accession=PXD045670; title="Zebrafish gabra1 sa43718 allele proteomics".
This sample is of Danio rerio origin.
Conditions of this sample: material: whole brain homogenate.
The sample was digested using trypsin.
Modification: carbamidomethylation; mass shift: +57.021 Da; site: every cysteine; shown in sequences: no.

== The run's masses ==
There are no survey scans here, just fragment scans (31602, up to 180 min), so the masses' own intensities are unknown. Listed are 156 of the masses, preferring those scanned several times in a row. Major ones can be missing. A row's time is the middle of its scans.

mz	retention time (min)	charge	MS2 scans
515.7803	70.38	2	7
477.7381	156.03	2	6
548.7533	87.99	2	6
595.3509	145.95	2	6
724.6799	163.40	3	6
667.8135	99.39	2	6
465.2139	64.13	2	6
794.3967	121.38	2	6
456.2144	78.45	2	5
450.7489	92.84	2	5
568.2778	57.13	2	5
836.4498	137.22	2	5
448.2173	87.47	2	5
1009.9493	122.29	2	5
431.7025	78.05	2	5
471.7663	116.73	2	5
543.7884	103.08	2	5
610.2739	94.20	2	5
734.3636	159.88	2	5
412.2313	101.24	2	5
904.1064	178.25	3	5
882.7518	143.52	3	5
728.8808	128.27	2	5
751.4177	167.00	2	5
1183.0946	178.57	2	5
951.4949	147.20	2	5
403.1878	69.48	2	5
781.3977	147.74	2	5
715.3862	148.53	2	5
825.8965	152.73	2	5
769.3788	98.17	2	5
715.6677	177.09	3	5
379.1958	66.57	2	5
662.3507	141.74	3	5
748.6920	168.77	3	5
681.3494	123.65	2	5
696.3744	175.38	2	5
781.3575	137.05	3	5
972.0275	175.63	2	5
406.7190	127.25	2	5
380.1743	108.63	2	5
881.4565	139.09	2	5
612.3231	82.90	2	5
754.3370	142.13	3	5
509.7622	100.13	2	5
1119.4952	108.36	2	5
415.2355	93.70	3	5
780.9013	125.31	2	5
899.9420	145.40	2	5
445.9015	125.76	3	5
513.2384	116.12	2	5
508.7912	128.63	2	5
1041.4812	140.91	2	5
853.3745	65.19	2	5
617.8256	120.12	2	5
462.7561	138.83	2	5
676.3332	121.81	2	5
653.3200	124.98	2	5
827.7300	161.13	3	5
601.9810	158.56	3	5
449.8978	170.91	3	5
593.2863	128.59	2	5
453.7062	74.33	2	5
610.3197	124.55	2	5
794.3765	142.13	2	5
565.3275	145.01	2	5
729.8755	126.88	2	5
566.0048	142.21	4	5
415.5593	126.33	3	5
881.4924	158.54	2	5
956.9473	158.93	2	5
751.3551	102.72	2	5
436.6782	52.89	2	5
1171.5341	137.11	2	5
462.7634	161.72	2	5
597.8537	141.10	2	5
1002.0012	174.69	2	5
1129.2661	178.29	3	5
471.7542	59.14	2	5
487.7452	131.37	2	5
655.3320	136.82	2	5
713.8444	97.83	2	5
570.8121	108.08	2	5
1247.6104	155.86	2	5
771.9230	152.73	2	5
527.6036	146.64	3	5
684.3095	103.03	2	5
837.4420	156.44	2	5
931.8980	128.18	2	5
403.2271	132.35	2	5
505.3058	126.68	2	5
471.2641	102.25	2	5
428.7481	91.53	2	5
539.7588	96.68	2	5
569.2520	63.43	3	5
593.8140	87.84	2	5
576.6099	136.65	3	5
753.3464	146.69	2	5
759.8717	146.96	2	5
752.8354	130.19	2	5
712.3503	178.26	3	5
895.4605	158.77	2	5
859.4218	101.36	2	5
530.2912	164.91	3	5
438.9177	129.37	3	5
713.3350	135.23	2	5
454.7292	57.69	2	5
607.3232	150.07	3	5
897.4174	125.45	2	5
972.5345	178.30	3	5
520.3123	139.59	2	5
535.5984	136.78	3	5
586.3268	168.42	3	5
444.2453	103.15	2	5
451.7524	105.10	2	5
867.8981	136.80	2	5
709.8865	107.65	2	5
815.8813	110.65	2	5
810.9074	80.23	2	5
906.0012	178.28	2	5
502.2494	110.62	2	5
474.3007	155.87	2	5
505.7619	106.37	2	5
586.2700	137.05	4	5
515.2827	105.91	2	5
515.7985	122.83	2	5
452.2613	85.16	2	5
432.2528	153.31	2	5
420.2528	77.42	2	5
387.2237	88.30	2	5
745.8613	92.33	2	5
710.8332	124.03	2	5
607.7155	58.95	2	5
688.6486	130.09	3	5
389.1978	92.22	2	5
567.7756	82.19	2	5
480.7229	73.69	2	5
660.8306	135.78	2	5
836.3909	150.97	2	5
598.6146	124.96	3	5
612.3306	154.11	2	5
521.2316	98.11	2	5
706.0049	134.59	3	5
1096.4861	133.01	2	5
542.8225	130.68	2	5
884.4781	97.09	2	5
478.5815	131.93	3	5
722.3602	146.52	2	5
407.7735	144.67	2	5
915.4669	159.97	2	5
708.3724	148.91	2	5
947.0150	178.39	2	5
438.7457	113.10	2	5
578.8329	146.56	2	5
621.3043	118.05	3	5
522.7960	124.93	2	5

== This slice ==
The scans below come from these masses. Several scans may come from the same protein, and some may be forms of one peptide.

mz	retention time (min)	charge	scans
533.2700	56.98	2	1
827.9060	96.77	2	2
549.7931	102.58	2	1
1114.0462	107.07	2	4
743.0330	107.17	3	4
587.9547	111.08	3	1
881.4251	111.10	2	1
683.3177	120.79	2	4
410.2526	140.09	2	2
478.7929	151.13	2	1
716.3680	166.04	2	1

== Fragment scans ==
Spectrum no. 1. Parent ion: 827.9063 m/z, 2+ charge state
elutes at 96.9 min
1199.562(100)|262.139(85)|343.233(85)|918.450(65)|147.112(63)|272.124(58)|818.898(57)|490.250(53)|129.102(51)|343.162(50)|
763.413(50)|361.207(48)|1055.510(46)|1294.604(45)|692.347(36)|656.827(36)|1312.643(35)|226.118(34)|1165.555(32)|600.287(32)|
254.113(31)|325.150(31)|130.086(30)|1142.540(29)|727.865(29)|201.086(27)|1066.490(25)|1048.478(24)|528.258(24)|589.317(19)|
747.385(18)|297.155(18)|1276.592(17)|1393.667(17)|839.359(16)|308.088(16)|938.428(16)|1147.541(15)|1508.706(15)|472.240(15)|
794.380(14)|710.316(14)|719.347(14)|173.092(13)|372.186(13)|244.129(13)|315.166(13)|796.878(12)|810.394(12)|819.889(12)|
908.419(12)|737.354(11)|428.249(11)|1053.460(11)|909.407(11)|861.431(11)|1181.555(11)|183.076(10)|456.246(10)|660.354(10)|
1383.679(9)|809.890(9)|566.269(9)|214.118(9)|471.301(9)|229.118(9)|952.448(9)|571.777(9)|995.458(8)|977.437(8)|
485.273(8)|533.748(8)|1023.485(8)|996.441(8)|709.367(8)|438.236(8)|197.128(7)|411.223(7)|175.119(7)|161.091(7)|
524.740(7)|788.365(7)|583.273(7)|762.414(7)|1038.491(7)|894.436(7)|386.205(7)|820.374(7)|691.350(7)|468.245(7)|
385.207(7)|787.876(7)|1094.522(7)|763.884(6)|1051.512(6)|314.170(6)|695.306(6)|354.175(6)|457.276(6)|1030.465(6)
Peak labels:
y1+ +K: 147.112
y2+ +D: 262.139
y3+ +V: 361.207
y4+ +E: 490.250
y5+ +V: 589.317
y6+ +A: 660.354
y7+ +S: 747.385
y8+ +N: 861.431
y9+ +G: 918.450
y10+ +H: 1055.510
y10++: 528.258
y11+ +S: 1142.540
y11++: 571.777
y12+ +G: 1199.562
y13+ +L: 1312.643
y13++: 656.827
y14+ +A: 1383.679
y14++: 692.347
y15++ +A: 727.865
b2+ +EA: 201.086
b3+ +A: 272.124
b4+ +A: 343.162
b5+ +L: 456.246
b8+ +GSH: 737.354
b9+ +G: 794.380
b10+ +N: 908.419
b11+ +S: 995.458
b12+ +A: 1066.490
b12++: 533.748
b13+ +V: 1165.555
b14+ +E: 1294.604
b15+ +V: 1393.667
b16+ +D: 1508.706
y1-H2O+: 129.102
y1-NH3+: 130.086
y4-H2O+: 472.240
y10-NH3+: 1038.491
y12-H2O+: 1181.555
b2-H2O+: 183.076
b3-H2O+: 254.113
b4-H2O+: 325.150
b5-H2O+: 438.236
b8-H2O+: 719.347
b11-H2O+: 977.437
b12-H2O+: 1048.478
b12-H2O++: 524.740
b13-H2O+: 1147.541
b14-H2O+: 1276.592
a2+: 173.092
a3+: 244.129
a4+: 315.166
a5+: 428.249
precursor-H2O++: 818.898
internal AAA: 214.118
internal VE: 229.118
internal NSAV: 372.186
Candidates, best first:
- EAAALGSHGNSAVEVDK [99%]
Protein: V-type proton ATPase subunit G (atp6v1g1, Q6PBR5)

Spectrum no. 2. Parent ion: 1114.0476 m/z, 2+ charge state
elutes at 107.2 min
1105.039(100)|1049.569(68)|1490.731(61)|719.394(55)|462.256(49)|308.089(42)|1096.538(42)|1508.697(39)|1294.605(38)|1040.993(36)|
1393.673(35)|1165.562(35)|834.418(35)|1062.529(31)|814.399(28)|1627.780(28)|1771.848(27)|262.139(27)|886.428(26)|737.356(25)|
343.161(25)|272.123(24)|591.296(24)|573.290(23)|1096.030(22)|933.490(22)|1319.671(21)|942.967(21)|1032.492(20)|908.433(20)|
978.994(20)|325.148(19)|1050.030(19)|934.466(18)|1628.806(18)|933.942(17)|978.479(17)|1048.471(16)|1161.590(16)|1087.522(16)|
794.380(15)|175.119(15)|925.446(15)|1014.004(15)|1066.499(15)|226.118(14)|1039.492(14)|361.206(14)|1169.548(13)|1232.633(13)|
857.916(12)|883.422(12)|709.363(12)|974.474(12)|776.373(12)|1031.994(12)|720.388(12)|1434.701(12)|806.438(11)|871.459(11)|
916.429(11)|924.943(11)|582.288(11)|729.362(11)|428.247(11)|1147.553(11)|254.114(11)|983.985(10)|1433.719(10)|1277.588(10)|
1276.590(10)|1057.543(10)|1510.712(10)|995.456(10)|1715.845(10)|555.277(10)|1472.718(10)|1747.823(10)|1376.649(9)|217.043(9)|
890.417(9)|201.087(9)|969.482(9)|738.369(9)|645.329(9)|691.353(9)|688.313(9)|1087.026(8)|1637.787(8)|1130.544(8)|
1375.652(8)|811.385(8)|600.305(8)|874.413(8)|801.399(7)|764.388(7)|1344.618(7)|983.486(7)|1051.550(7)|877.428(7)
Compared with scan 1, the neutral mass is about 572.28 Da heavier. Recurring here: that scan's b11+, b12+, b13+, b14+, b15+, b16+, y2+ and y3+. Moved by the same mass: scan 1's y1+ to 719.394 (y6+ here), y4+ to 1062.529 (y9+ here), y5+ to 1161.590 (y10+ here), y6+ to 1232.633 (y11+ here), y7+ to 1319.671 (y12+ here).
Peak labels:
y2+ +DK: 262.139
y3+ +V: 361.206
y4+ +T: 462.256
y5+ +E: 591.296
y6+ +K: 719.394
y7+ +D: 834.418
y8+ +V: 933.490
y9+ +E: 1062.529
y10+ +V: 1161.590
y11+ +A: 1232.633
y12+ +S: 1319.671
y13+ +N: 1433.719
y14+ +G: 1490.731
y15+ +H: 1627.780
y15++: 814.399
y16++ +S: 857.916
y17+ +G: 1771.848
y17++: 886.428
y18++ +L: 942.967
y19++ +A: 978.479
y20++ +A: 1014.004
b2+ +EA: 201.087
b3+ +A: 272.123
b4+ +A: 343.161
b7+ +LGS: 600.305
b8+ +H: 737.356
b9+ +G: 794.380
b10+ +N: 908.433
b11+ +S: 995.456
b12+ +A: 1066.499
b13+ +V: 1165.562
b14+ +E: 1294.605
b15+ +V: 1393.673
b16+ +D: 1508.697
b18++ +KE: 883.422
b19++ +T: 933.942
b20++ +V: 983.486
b21++ +D: 1040.993
y5-H2O+: 573.290
y14-H2O+: 1472.718
y17-H2O++: 877.428
y18-NH3++: 934.466
y19-H2O++: 969.482
b3-H2O+: 254.114
b4-H2O+: 325.148
b7-H2O+: 582.288
b9-H2O+: 776.373
b10-H2O+: 890.417
b12-H2O+: 1048.471
b13-H2O+: 1147.553
b14-H2O+: 1276.590
b14-NH3+: 1277.588
b15-H2O+: 1375.652
b15-NH3+: 1376.649
b18-H2O+: 1747.823
b18-H2O++: 874.413
b19-H2O++: 924.943
b20-H2O++: 974.474
b21-H2O++: 1031.994
b21-NH3++: 1032.492
a8+: 709.363
precursor-H2O++: 1105.039
b19-H2O++ isotope: 925.446
b20++ isotope: 983.985
Candidates, best first:
- EAAALGSHGNSAVEVDKETVDK [99%]
Protein: V-type proton ATPase subunit G (atp6v1g1, Q6PBR5)

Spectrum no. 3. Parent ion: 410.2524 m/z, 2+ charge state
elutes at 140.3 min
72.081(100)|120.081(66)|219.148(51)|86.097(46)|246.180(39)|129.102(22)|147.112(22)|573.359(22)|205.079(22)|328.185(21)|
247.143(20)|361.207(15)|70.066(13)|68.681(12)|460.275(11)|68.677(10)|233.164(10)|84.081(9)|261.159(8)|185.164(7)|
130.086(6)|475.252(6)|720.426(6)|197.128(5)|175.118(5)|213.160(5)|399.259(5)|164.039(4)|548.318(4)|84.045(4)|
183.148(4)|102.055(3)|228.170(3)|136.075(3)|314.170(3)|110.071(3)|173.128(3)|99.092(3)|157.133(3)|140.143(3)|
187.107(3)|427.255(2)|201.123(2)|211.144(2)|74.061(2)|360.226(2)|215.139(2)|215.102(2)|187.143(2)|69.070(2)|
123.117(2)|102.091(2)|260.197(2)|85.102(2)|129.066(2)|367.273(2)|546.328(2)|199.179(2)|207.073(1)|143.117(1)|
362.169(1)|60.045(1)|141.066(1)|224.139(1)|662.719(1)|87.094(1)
Peak labels:
y1+ +K: 147.112
y2+ +L: 260.197
y4+ +AE: 460.275
y5+ +L: 573.359
y6+ +F: 720.426
b2+ +VF: 247.143
b3+ +L: 360.226
y1-H2O+: 129.102
y1-NH3+: 130.086
a2+: 219.148
internal FL-CO: 233.164
internal FL: 261.159
internal LAE: 314.170
internal LAEL: 427.255
imm. V: 72.081
imm. E-H2O: 84.045
imm. K-NH3: 84.081
imm. L/I: 86.097
imm. E: 102.055
imm. F: 120.081
Candidates, best first:
- VFLAELK [95%]
Protein: Protein kinase C (prkcq, A0A8M3B909)

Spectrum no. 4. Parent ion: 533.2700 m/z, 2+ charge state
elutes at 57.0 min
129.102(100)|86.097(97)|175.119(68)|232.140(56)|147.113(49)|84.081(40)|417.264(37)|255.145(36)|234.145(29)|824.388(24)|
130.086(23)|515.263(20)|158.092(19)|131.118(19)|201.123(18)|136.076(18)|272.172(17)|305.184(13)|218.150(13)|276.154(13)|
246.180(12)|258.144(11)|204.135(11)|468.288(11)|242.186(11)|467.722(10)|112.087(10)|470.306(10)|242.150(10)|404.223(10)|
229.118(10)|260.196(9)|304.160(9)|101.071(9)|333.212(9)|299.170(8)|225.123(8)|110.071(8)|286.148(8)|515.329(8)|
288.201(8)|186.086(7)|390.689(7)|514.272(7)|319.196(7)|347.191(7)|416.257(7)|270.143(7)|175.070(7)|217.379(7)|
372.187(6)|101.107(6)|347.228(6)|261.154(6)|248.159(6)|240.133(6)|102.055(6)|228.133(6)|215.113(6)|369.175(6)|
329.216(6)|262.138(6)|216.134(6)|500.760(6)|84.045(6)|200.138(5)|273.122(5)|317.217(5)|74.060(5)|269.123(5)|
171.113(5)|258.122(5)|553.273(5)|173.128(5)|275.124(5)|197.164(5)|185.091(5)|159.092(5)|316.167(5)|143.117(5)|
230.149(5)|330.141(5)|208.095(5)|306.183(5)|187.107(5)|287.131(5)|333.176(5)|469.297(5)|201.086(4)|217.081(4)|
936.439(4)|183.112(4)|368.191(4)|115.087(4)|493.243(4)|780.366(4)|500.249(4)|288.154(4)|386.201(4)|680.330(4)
Peak labels:
y1+ +K: 147.113
y2+ +N: 261.154
y5+ +YQQ: 680.330
y7+ +GS: 824.388
b2+ +IQ: 242.150
b3+ +G: 299.170
b4+ +S: 386.201
y1-H2O+: 129.102
y1-NH3+: 130.086
y3-NH3+: 372.187
y4-NH3+: 500.249
y8-H2O++: 467.722
b2-NH3+: 225.123
b4-H2O+: 368.191
b4-NH3+: 369.175
imm. Q-NH3: 84.045
imm. K-NH3: 84.081
imm. L/I: 86.097
imm. Q: 101.071
imm. K: 101.107
imm. Y: 136.076
Candidates, best first:
- IQGSYQQNK [95%]
Protein: V-type proton ATPase subunit G (atp6v1g1, Q6PBR5)

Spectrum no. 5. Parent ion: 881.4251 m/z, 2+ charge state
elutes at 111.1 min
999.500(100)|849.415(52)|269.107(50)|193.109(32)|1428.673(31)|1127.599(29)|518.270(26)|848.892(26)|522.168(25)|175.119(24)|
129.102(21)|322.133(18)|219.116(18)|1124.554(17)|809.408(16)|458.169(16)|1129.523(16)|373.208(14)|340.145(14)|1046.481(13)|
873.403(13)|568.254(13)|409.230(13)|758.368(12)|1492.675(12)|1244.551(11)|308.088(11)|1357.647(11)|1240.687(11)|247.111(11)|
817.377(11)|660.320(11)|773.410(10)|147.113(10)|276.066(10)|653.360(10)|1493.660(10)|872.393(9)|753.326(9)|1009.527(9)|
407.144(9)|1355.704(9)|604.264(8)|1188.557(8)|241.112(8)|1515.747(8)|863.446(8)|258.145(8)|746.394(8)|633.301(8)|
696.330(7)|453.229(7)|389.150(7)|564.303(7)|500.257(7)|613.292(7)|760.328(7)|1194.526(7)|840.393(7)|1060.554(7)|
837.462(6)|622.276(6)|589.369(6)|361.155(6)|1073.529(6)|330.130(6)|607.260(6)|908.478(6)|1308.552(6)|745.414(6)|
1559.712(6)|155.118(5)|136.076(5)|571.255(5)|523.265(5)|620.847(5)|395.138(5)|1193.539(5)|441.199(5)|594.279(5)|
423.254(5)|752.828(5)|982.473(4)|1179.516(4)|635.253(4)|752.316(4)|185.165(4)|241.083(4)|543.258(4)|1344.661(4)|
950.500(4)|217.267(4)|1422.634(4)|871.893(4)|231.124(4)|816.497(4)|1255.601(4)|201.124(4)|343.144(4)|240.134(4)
Peak labels:
y1+ +R: 175.119
y4+ +ANY: 523.265
y5+ +H: 660.320
y6+ +I: 773.410
y8+ +PE: 999.500
y8++: 500.257
y9+ +K: 1127.599
y9++: 564.303
y10+ +I: 1240.687
y10++: 620.847
y11+ +D: 1355.704
y12+ +C: 1515.747
y12++: 758.368
b2+ +M(+15.99)V: 247.111
b3+ +C: 407.144
b4+ +D: 522.168
b5+ +I: 635.253
y8-NH3+: 982.473
b3-CH4SO+: 343.144
b4-CH4SO+: 458.169
b5-CH4SO+: 571.255
b9-NH3++: 543.258
a2+: 219.116
a5+: 607.260
internal CDI: 389.150
imm. Y: 136.076
Candidates, best first:
- M(+15.99)VCDIKPEIHANYR [99%]
Protein: V-type proton ATPase subunit G (atp6v1g1, Q6PBR5)
Likely also present: HMALDM(+15.99)GNEIDTQNR, charge 2, m/z 880.89; its peaks: b2+ 269.107, b3+ 340.145, b4+ 453.229, y4+ 518.270, b5+ 568.254, y5+ 633.301, y11+ 1308.552, y13+ 1492.675

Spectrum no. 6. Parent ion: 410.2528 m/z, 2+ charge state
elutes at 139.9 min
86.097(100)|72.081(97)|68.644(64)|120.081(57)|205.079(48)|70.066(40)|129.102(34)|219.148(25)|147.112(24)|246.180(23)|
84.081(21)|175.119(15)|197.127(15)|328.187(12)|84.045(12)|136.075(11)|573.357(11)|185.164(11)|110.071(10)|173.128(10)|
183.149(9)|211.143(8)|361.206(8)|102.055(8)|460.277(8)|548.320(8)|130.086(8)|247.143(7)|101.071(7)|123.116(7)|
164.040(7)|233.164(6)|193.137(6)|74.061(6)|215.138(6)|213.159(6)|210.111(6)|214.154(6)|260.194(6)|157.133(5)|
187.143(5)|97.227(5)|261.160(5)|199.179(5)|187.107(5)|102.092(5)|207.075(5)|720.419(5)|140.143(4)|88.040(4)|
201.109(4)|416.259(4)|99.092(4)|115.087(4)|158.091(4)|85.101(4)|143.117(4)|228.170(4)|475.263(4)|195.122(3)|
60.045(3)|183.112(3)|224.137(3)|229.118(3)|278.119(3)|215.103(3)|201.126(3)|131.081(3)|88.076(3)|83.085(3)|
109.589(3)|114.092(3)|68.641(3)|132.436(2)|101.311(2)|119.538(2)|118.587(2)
The same precursor as scan 3 and at about the same time. The peaks in common include that scan's b2+, y1+, y2+, y4+, y5+ and y6+.
Peak labels:
y1+ +K: 147.112
y2+ +L: 260.194
y4+ +AE: 460.277
y5+ +L: 573.357
y6+ +F: 720.419
b2+ +VF: 247.143
y1-H2O+: 129.102
y1-NH3+: 130.086
a2+: 219.148
imm. V: 72.081
imm. E-H2O: 84.045
imm. K-NH3: 84.081
imm. L/I: 86.097
imm. E: 102.055
imm. F: 120.081
Candidates, best first:
- VFLAELK [85%]
- VFVDVLK [5%]
Another sequence also explains some of the peaks.
Protein: Protein kinase C (prkcq, A0A8M3B909)

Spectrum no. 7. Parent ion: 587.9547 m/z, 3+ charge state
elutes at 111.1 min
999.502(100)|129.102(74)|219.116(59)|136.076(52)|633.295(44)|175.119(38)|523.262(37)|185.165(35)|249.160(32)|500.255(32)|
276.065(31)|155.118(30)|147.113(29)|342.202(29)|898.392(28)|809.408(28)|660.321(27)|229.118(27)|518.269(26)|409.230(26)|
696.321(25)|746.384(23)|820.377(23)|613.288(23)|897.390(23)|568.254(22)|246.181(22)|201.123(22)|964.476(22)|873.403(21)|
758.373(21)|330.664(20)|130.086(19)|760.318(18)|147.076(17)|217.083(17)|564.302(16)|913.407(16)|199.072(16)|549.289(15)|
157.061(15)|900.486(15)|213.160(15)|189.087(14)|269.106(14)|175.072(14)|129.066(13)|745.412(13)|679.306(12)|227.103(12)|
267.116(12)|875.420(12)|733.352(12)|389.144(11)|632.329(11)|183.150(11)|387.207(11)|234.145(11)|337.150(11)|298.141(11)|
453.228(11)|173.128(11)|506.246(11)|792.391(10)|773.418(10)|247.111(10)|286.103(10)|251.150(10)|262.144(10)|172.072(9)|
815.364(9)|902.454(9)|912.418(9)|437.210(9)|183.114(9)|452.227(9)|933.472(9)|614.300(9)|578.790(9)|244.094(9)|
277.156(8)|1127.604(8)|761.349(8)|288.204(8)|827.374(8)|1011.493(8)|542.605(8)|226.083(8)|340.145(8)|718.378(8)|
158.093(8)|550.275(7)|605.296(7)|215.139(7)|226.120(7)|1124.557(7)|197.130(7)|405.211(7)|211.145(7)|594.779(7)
Same neutral mass as scan 5, at another charge and at about the same time. The peaks in common include that scan's y1+, y4+, y5+, y8+, y8++, y9+, y9++ and y12++.
Peak labels:
y1+ +R: 175.119
y3+ +NY: 452.227
y4+ +A: 523.262
y5+ +H: 660.321
y5++: 330.664
y6++ +I: 387.207
y7+ +E: 902.454
y8+ +P: 999.502
y8++: 500.255
y9+ +K: 1127.604
y9++: 564.302
y12++ +CDI: 758.373
b2+ +M(+15.99)V: 247.111
y1-NH3+: 158.093
b2-CH4SO+: 183.114
a2+: 219.116
imm. Y: 136.076
Candidates, best first:
- M(+15.99)VCDIKPEIHANYR [99%]
Protein: V-type proton ATPase subunit G (atp6v1g1, Q6PBR5)
Likely also present: HMALDM(+15.99)GNEIDTQNR, charge 3, m/z 587.59; its peaks: b2+ 269.106, b3+ 340.145, b4+ 453.228, y4+ 518.269, b5+ 568.254, y5+ 633.295, y6+ 746.384, y7+ 875.420

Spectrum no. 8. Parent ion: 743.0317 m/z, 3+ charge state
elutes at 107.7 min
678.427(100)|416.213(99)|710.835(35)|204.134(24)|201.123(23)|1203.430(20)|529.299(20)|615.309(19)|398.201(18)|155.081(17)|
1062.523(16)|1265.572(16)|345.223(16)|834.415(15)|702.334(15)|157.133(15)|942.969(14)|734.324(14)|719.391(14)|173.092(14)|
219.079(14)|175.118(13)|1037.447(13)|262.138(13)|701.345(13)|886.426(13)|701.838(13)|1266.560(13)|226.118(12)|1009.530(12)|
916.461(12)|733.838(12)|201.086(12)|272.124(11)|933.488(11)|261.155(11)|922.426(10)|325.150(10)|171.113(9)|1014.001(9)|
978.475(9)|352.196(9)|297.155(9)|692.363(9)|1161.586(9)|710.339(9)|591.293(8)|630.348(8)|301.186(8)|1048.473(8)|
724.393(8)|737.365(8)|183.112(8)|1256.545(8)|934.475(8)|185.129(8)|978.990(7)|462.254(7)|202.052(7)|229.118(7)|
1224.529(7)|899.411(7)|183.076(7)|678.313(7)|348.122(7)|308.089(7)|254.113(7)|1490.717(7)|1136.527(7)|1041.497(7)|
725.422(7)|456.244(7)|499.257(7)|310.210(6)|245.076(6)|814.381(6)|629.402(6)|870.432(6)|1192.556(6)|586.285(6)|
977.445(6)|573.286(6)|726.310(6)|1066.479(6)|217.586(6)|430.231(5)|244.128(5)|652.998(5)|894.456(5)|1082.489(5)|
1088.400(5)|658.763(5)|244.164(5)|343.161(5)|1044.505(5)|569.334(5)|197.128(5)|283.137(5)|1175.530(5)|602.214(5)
The same neutral mass as scan 2, in a different charge state and at about the same time. Shared peaks include scan 2's y8+, y9+, y10+, y14+, y17++, y18++, y19++ and y20++.
Peak labels:
y2+ +DK: 262.138
y4+ +TV: 462.254
y5+ +E: 591.293
y6+ +K: 719.391
y7+ +D: 834.415
y8+ +V: 933.488
y9+ +E: 1062.523
y10+ +V: 1161.586
y14+: 1490.717
y17++ +GSH: 886.426
y18++ +L: 942.969
y19++ +A: 978.475
y20++ +A: 1014.001
b2+ +EA: 201.086
b3+ +A: 272.124
b4+ +A: 343.161
b5+ +L: 456.244
b8+ +GSH: 737.365
b12+: 1066.479
y5-H2O+: 573.286
y8-NH3+: 916.461
y9-H2O+: 1044.505
b2-H2O+: 183.076
b3-H2O+: 254.113
b4-H2O+: 325.150
b11-H2O+: 977.445
b12-H2O+: 1048.473
a2+: 173.092
a3+: 244.128
Candidates, best first:
- EAAALGSHGNSAVEVDKETVDK [99%]
Protein: V-type proton ATPase subunit G (atp6v1g1, Q6PBR5)

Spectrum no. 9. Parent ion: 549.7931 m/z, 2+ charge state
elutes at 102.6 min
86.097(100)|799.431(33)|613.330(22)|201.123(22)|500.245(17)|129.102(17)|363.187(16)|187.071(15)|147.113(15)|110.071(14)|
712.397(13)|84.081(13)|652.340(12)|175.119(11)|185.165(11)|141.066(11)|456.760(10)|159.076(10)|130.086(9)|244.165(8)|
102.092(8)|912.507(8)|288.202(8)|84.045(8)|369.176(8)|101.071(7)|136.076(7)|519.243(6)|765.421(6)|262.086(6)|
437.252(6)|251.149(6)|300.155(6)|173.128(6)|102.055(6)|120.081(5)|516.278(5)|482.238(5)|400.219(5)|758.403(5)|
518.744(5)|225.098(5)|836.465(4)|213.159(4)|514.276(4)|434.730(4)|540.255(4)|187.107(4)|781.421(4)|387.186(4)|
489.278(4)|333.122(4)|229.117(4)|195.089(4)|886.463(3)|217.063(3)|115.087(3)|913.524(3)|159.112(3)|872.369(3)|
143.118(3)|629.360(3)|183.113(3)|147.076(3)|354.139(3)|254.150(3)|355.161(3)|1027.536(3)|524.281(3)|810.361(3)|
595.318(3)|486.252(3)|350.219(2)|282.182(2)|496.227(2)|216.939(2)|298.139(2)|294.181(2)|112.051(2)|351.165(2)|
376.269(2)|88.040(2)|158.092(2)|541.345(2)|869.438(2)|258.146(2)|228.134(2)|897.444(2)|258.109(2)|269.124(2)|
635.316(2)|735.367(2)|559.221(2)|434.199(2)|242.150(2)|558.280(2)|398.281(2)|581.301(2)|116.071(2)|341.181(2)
Peak labels: -
Candidates, best first: no peptide assigned

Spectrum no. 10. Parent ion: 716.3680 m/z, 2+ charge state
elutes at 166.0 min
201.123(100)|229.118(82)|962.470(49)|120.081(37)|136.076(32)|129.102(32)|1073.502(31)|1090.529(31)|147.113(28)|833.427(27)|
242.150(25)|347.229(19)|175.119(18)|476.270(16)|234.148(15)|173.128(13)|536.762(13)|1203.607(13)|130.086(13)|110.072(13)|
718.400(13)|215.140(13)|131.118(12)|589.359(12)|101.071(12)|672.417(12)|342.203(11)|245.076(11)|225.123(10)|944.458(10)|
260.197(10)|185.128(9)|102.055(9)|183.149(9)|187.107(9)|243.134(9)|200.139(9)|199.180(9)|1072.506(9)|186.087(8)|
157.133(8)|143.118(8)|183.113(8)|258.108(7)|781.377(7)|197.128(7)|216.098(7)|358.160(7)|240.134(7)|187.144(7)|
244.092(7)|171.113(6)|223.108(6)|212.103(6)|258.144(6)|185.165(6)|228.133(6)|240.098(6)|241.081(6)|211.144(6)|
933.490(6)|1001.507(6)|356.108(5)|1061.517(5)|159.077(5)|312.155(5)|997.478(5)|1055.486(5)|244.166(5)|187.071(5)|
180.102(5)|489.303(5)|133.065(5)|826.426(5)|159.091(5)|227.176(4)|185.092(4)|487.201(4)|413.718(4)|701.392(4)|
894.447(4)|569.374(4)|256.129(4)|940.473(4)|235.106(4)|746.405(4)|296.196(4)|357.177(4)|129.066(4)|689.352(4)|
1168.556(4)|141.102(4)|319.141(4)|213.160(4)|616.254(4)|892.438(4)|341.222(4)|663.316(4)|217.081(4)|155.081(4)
Peak labels:
y1+ +K: 147.113
y2+ +L: 260.197
y3+ +S: 347.229
y4+ +E: 476.270
y5+ +L: 589.359
y6+ +E: 718.400
y7+ +D: 833.427
y8+ +E: 962.470
y9+ +Q: 1090.529
y10+ +L: 1203.607
b2+ +DL: 229.118
b3+ +L: 342.203
y1-H2O+: 129.102
y1-NH3+: 130.086
y8-H2O+: 944.458
y9-H2O+: 1072.506
y9-NH3+: 1073.502
y9-H2O++: 536.762
a2+: 201.123
internal LL-CO: 199.180
internal EL-CO: 215.140
internal ES: 217.081
internal EL-H2O: 225.123
internal LL: 227.176
internal QE-H2O: 240.098
internal LQ: 242.150
internal EL: 243.134
internal ED: 245.076
internal QE: 258.108
internal DEL: 358.160
internal EDEL: 487.201
imm. Q: 101.071
imm. E: 102.055
Candidates, best first:
- DLLQEDELESLK [99%]
Protein: Nuclear pore complex protein Nup133 (nup133, F1QNV4)

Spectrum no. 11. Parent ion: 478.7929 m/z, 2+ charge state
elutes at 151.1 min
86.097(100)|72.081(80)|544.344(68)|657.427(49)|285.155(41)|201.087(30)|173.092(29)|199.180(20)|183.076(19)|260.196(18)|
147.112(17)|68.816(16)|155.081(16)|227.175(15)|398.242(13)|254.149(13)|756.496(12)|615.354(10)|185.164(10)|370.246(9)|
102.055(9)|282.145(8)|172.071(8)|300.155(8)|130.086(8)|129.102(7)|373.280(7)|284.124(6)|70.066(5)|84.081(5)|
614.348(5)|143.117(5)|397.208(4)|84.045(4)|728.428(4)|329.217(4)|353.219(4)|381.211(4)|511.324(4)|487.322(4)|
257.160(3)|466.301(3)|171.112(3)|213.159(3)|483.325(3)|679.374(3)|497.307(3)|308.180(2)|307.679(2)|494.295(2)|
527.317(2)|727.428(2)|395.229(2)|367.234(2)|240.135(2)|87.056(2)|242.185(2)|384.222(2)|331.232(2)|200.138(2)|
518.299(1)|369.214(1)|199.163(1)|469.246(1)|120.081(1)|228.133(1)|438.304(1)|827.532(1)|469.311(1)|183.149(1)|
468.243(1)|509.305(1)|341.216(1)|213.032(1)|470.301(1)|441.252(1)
Peak labels:
y1+ +K: 147.112
y2+ +L: 260.196
y3+ +L: 373.280
y4+ +N: 487.322
y5+ +G: 544.344
y6+ +L: 657.427
y6++: 329.217
y7+ +V: 756.496
y8+ +A: 827.532
b2+ +EA: 201.087
b3+ +V: 300.155
y1-H2O+: 129.102
y1-NH3+: 130.086
y2-H2O+: 242.185
y4-H2O+: 469.311
y4-NH3+: 470.301
y5-NH3+: 527.317
b2-H2O+: 183.076
b3-H2O+: 282.145
b4-H2O+: 395.229
b7-H2O+: 679.374
a1+: 102.055
a2+: 173.092
internal AV-CO: 143.117
internal AV: 171.112
internal GN: 172.071
internal VL-CO: 185.164
internal LL-CO: 199.180
internal NL-CO: 200.138
internal VL: 213.159
internal LL: 227.175
internal NL: 228.133
internal LGN: 285.155
internal NLL: 341.216
internal VLGN: 384.222
internal LGNL: 398.242
imm. V: 72.081
imm. E-H2O: 84.045
imm. K-NH3: 84.081
imm. L/I: 86.097
imm. N: 87.056
Candidates, best first:
- EAVLGNLLK [99%]
Protein: V-type proton ATPase subunit G (atp6v1g1, Q6PBR5)

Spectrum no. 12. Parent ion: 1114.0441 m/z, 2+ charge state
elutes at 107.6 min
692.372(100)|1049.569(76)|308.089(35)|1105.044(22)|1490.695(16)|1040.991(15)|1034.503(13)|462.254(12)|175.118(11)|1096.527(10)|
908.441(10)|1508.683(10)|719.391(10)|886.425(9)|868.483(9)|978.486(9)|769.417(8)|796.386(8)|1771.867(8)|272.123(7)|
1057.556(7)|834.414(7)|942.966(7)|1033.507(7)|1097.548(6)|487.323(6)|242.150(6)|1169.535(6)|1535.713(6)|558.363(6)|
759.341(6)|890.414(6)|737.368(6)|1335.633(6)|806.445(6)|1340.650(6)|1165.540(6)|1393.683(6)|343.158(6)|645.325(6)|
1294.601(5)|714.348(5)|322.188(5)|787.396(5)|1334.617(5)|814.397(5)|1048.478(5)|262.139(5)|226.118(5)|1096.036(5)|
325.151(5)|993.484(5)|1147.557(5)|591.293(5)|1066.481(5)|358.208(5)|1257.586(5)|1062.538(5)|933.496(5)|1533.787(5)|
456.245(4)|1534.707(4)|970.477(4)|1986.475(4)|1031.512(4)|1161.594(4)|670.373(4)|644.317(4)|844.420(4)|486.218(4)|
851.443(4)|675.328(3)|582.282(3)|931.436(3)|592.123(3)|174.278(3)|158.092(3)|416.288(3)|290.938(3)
Same neutral mass as scan 8, in a different charge state and at about the same time. Recurring here: scan 8's y6+, y7+, y8+, y9+, y10+, y17++, y18++ and y19++.
Peak labels:
y2+ +DK: 262.139
y4+ +TV: 462.254
y5+ +E: 591.293
y6+ +K: 719.391
y7+ +D: 834.414
y8+ +V: 933.496
y9+ +E: 1062.538
y10+ +V: 1161.594
y15++: 814.397
y17++ +GS: 886.425
y18++ +L: 942.966
y19++ +A: 978.486
b3+ +EAA: 272.123
b4+ +A: 343.158
b5+ +L: 456.245
b12+: 1066.481
b13+ +V: 1165.540
b14+ +E: 1294.601
b15+ +V: 1393.683
b16+ +D: 1508.683
b21++: 1040.991
b4-H2O+: 325.151
b7-H2O+: 582.282
b10-H2O+: 890.414
b12-H2O+: 1048.478
b13-H2O+: 1147.557
b16-H2O+: 1490.695
precursor-H2O++: 1105.044
internal ALG: 242.150
Candidates, best first:
- EAAALGSHGNSAVEVDKETVDK [99%]
Protein: V-type proton ATPase subunit G (atp6v1g1, Q6PBR5)

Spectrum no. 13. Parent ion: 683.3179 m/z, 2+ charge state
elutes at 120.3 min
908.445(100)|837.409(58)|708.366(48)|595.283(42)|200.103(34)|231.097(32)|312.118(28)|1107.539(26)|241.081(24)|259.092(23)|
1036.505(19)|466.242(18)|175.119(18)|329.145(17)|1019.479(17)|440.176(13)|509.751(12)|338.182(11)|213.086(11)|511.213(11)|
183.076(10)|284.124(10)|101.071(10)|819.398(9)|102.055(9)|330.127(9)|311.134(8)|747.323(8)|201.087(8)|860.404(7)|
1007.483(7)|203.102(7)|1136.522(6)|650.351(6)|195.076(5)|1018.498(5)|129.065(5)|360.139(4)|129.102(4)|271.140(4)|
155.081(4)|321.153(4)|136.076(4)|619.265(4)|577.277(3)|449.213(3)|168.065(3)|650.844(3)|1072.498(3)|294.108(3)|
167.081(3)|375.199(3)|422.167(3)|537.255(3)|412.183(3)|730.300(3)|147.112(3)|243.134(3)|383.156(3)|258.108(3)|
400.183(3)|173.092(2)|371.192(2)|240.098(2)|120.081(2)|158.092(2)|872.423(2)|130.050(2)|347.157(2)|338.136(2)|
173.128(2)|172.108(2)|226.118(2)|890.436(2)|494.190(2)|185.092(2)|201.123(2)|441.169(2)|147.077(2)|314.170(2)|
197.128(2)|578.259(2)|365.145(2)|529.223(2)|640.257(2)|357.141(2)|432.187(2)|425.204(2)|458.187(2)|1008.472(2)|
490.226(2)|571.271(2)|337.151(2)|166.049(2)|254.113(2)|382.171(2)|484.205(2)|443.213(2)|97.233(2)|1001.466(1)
Peak labels:
y1+ +R: 175.119
y2+ +Y: 338.182
y3+ +Q: 466.242
y4+ +E: 595.283
y5+ +I: 708.366
y6+ +E: 837.409
y7+ +A: 908.445
y8+ +Q: 1036.505
y9+ +A: 1107.539
b2+ +EE: 259.092
b3+ +A: 330.127
b4+ +Q: 458.187
b5+ +A: 529.223
y1-NH3+: 158.092
y2-NH3+: 321.153
y3-NH3+: 449.213
y4-H2O+: 577.277
y4-NH3+: 578.259
y6-H2O+: 819.398
y7-H2O+: 890.436
y8-H2O+: 1018.498
y8-NH3+: 1019.479
y8-H2O++: 509.751
b2-H2O+: 241.081
b3-H2O+: 312.118
b4-H2O+: 440.176
b5-H2O+: 511.213
b6-H2O+: 640.257
a1+: 102.055
a2+: 231.097
internal AQ-CO: 172.108
internal EA-CO: 173.092
internal EA-H2O: 183.076
internal AQ: 200.103
internal EA: 201.087
internal EQ-H2O: 240.098
internal EI: 243.134
internal EQ: 258.108
internal AQA: 271.140
internal EAQ-H2O: 311.134
internal AEI: 314.170
internal EAQ: 329.145
internal IEQ: 371.192
internal EAQA: 400.183
internal AEIE: 443.213
imm. Q: 101.071
imm. Y: 136.076
Candidates, best first:
- EEAQAEIEQYR [99%]
Protein: V-type proton ATPase subunit G (atp6v1g1, Q6PBR5)

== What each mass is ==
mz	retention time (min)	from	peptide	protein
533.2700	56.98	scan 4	IQGSYQQNK	atp6v1g1
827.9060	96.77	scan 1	EAAALGSHGNSAVEVDK	atp6v1g1
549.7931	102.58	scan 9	unknown	-
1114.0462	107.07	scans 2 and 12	EAAALGSHGNSAVEVDKETVDK	atp6v1g1
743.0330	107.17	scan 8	EAAALGSHGNSAVEVDKETVDK	atp6v1g1
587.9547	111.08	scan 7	M(+15.99)VCDIKPEIHANYR	atp6v1g1
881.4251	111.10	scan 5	M(+15.99)VCDIKPEIHANYR	atp6v1g1
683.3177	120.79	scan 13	EEAQAEIEQYR	atp6v1g1
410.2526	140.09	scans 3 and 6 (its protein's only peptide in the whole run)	VFLAELK	prkcq (rests on one peptide)
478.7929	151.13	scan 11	EAVLGNLLK	atp6v1g1
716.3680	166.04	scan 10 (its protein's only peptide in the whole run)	DLLQEDELESLK	nup133 (rests on one peptide)

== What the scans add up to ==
- Scans 1, 2, 4, 5, 7, 8, 11, 12 and 13: 6 peptides of V-type proton ATPase subunit G (atp6v1g1, Q6PBR5). These scans cover residues 38-48, 59-80 and 84-115 of its 118 residues.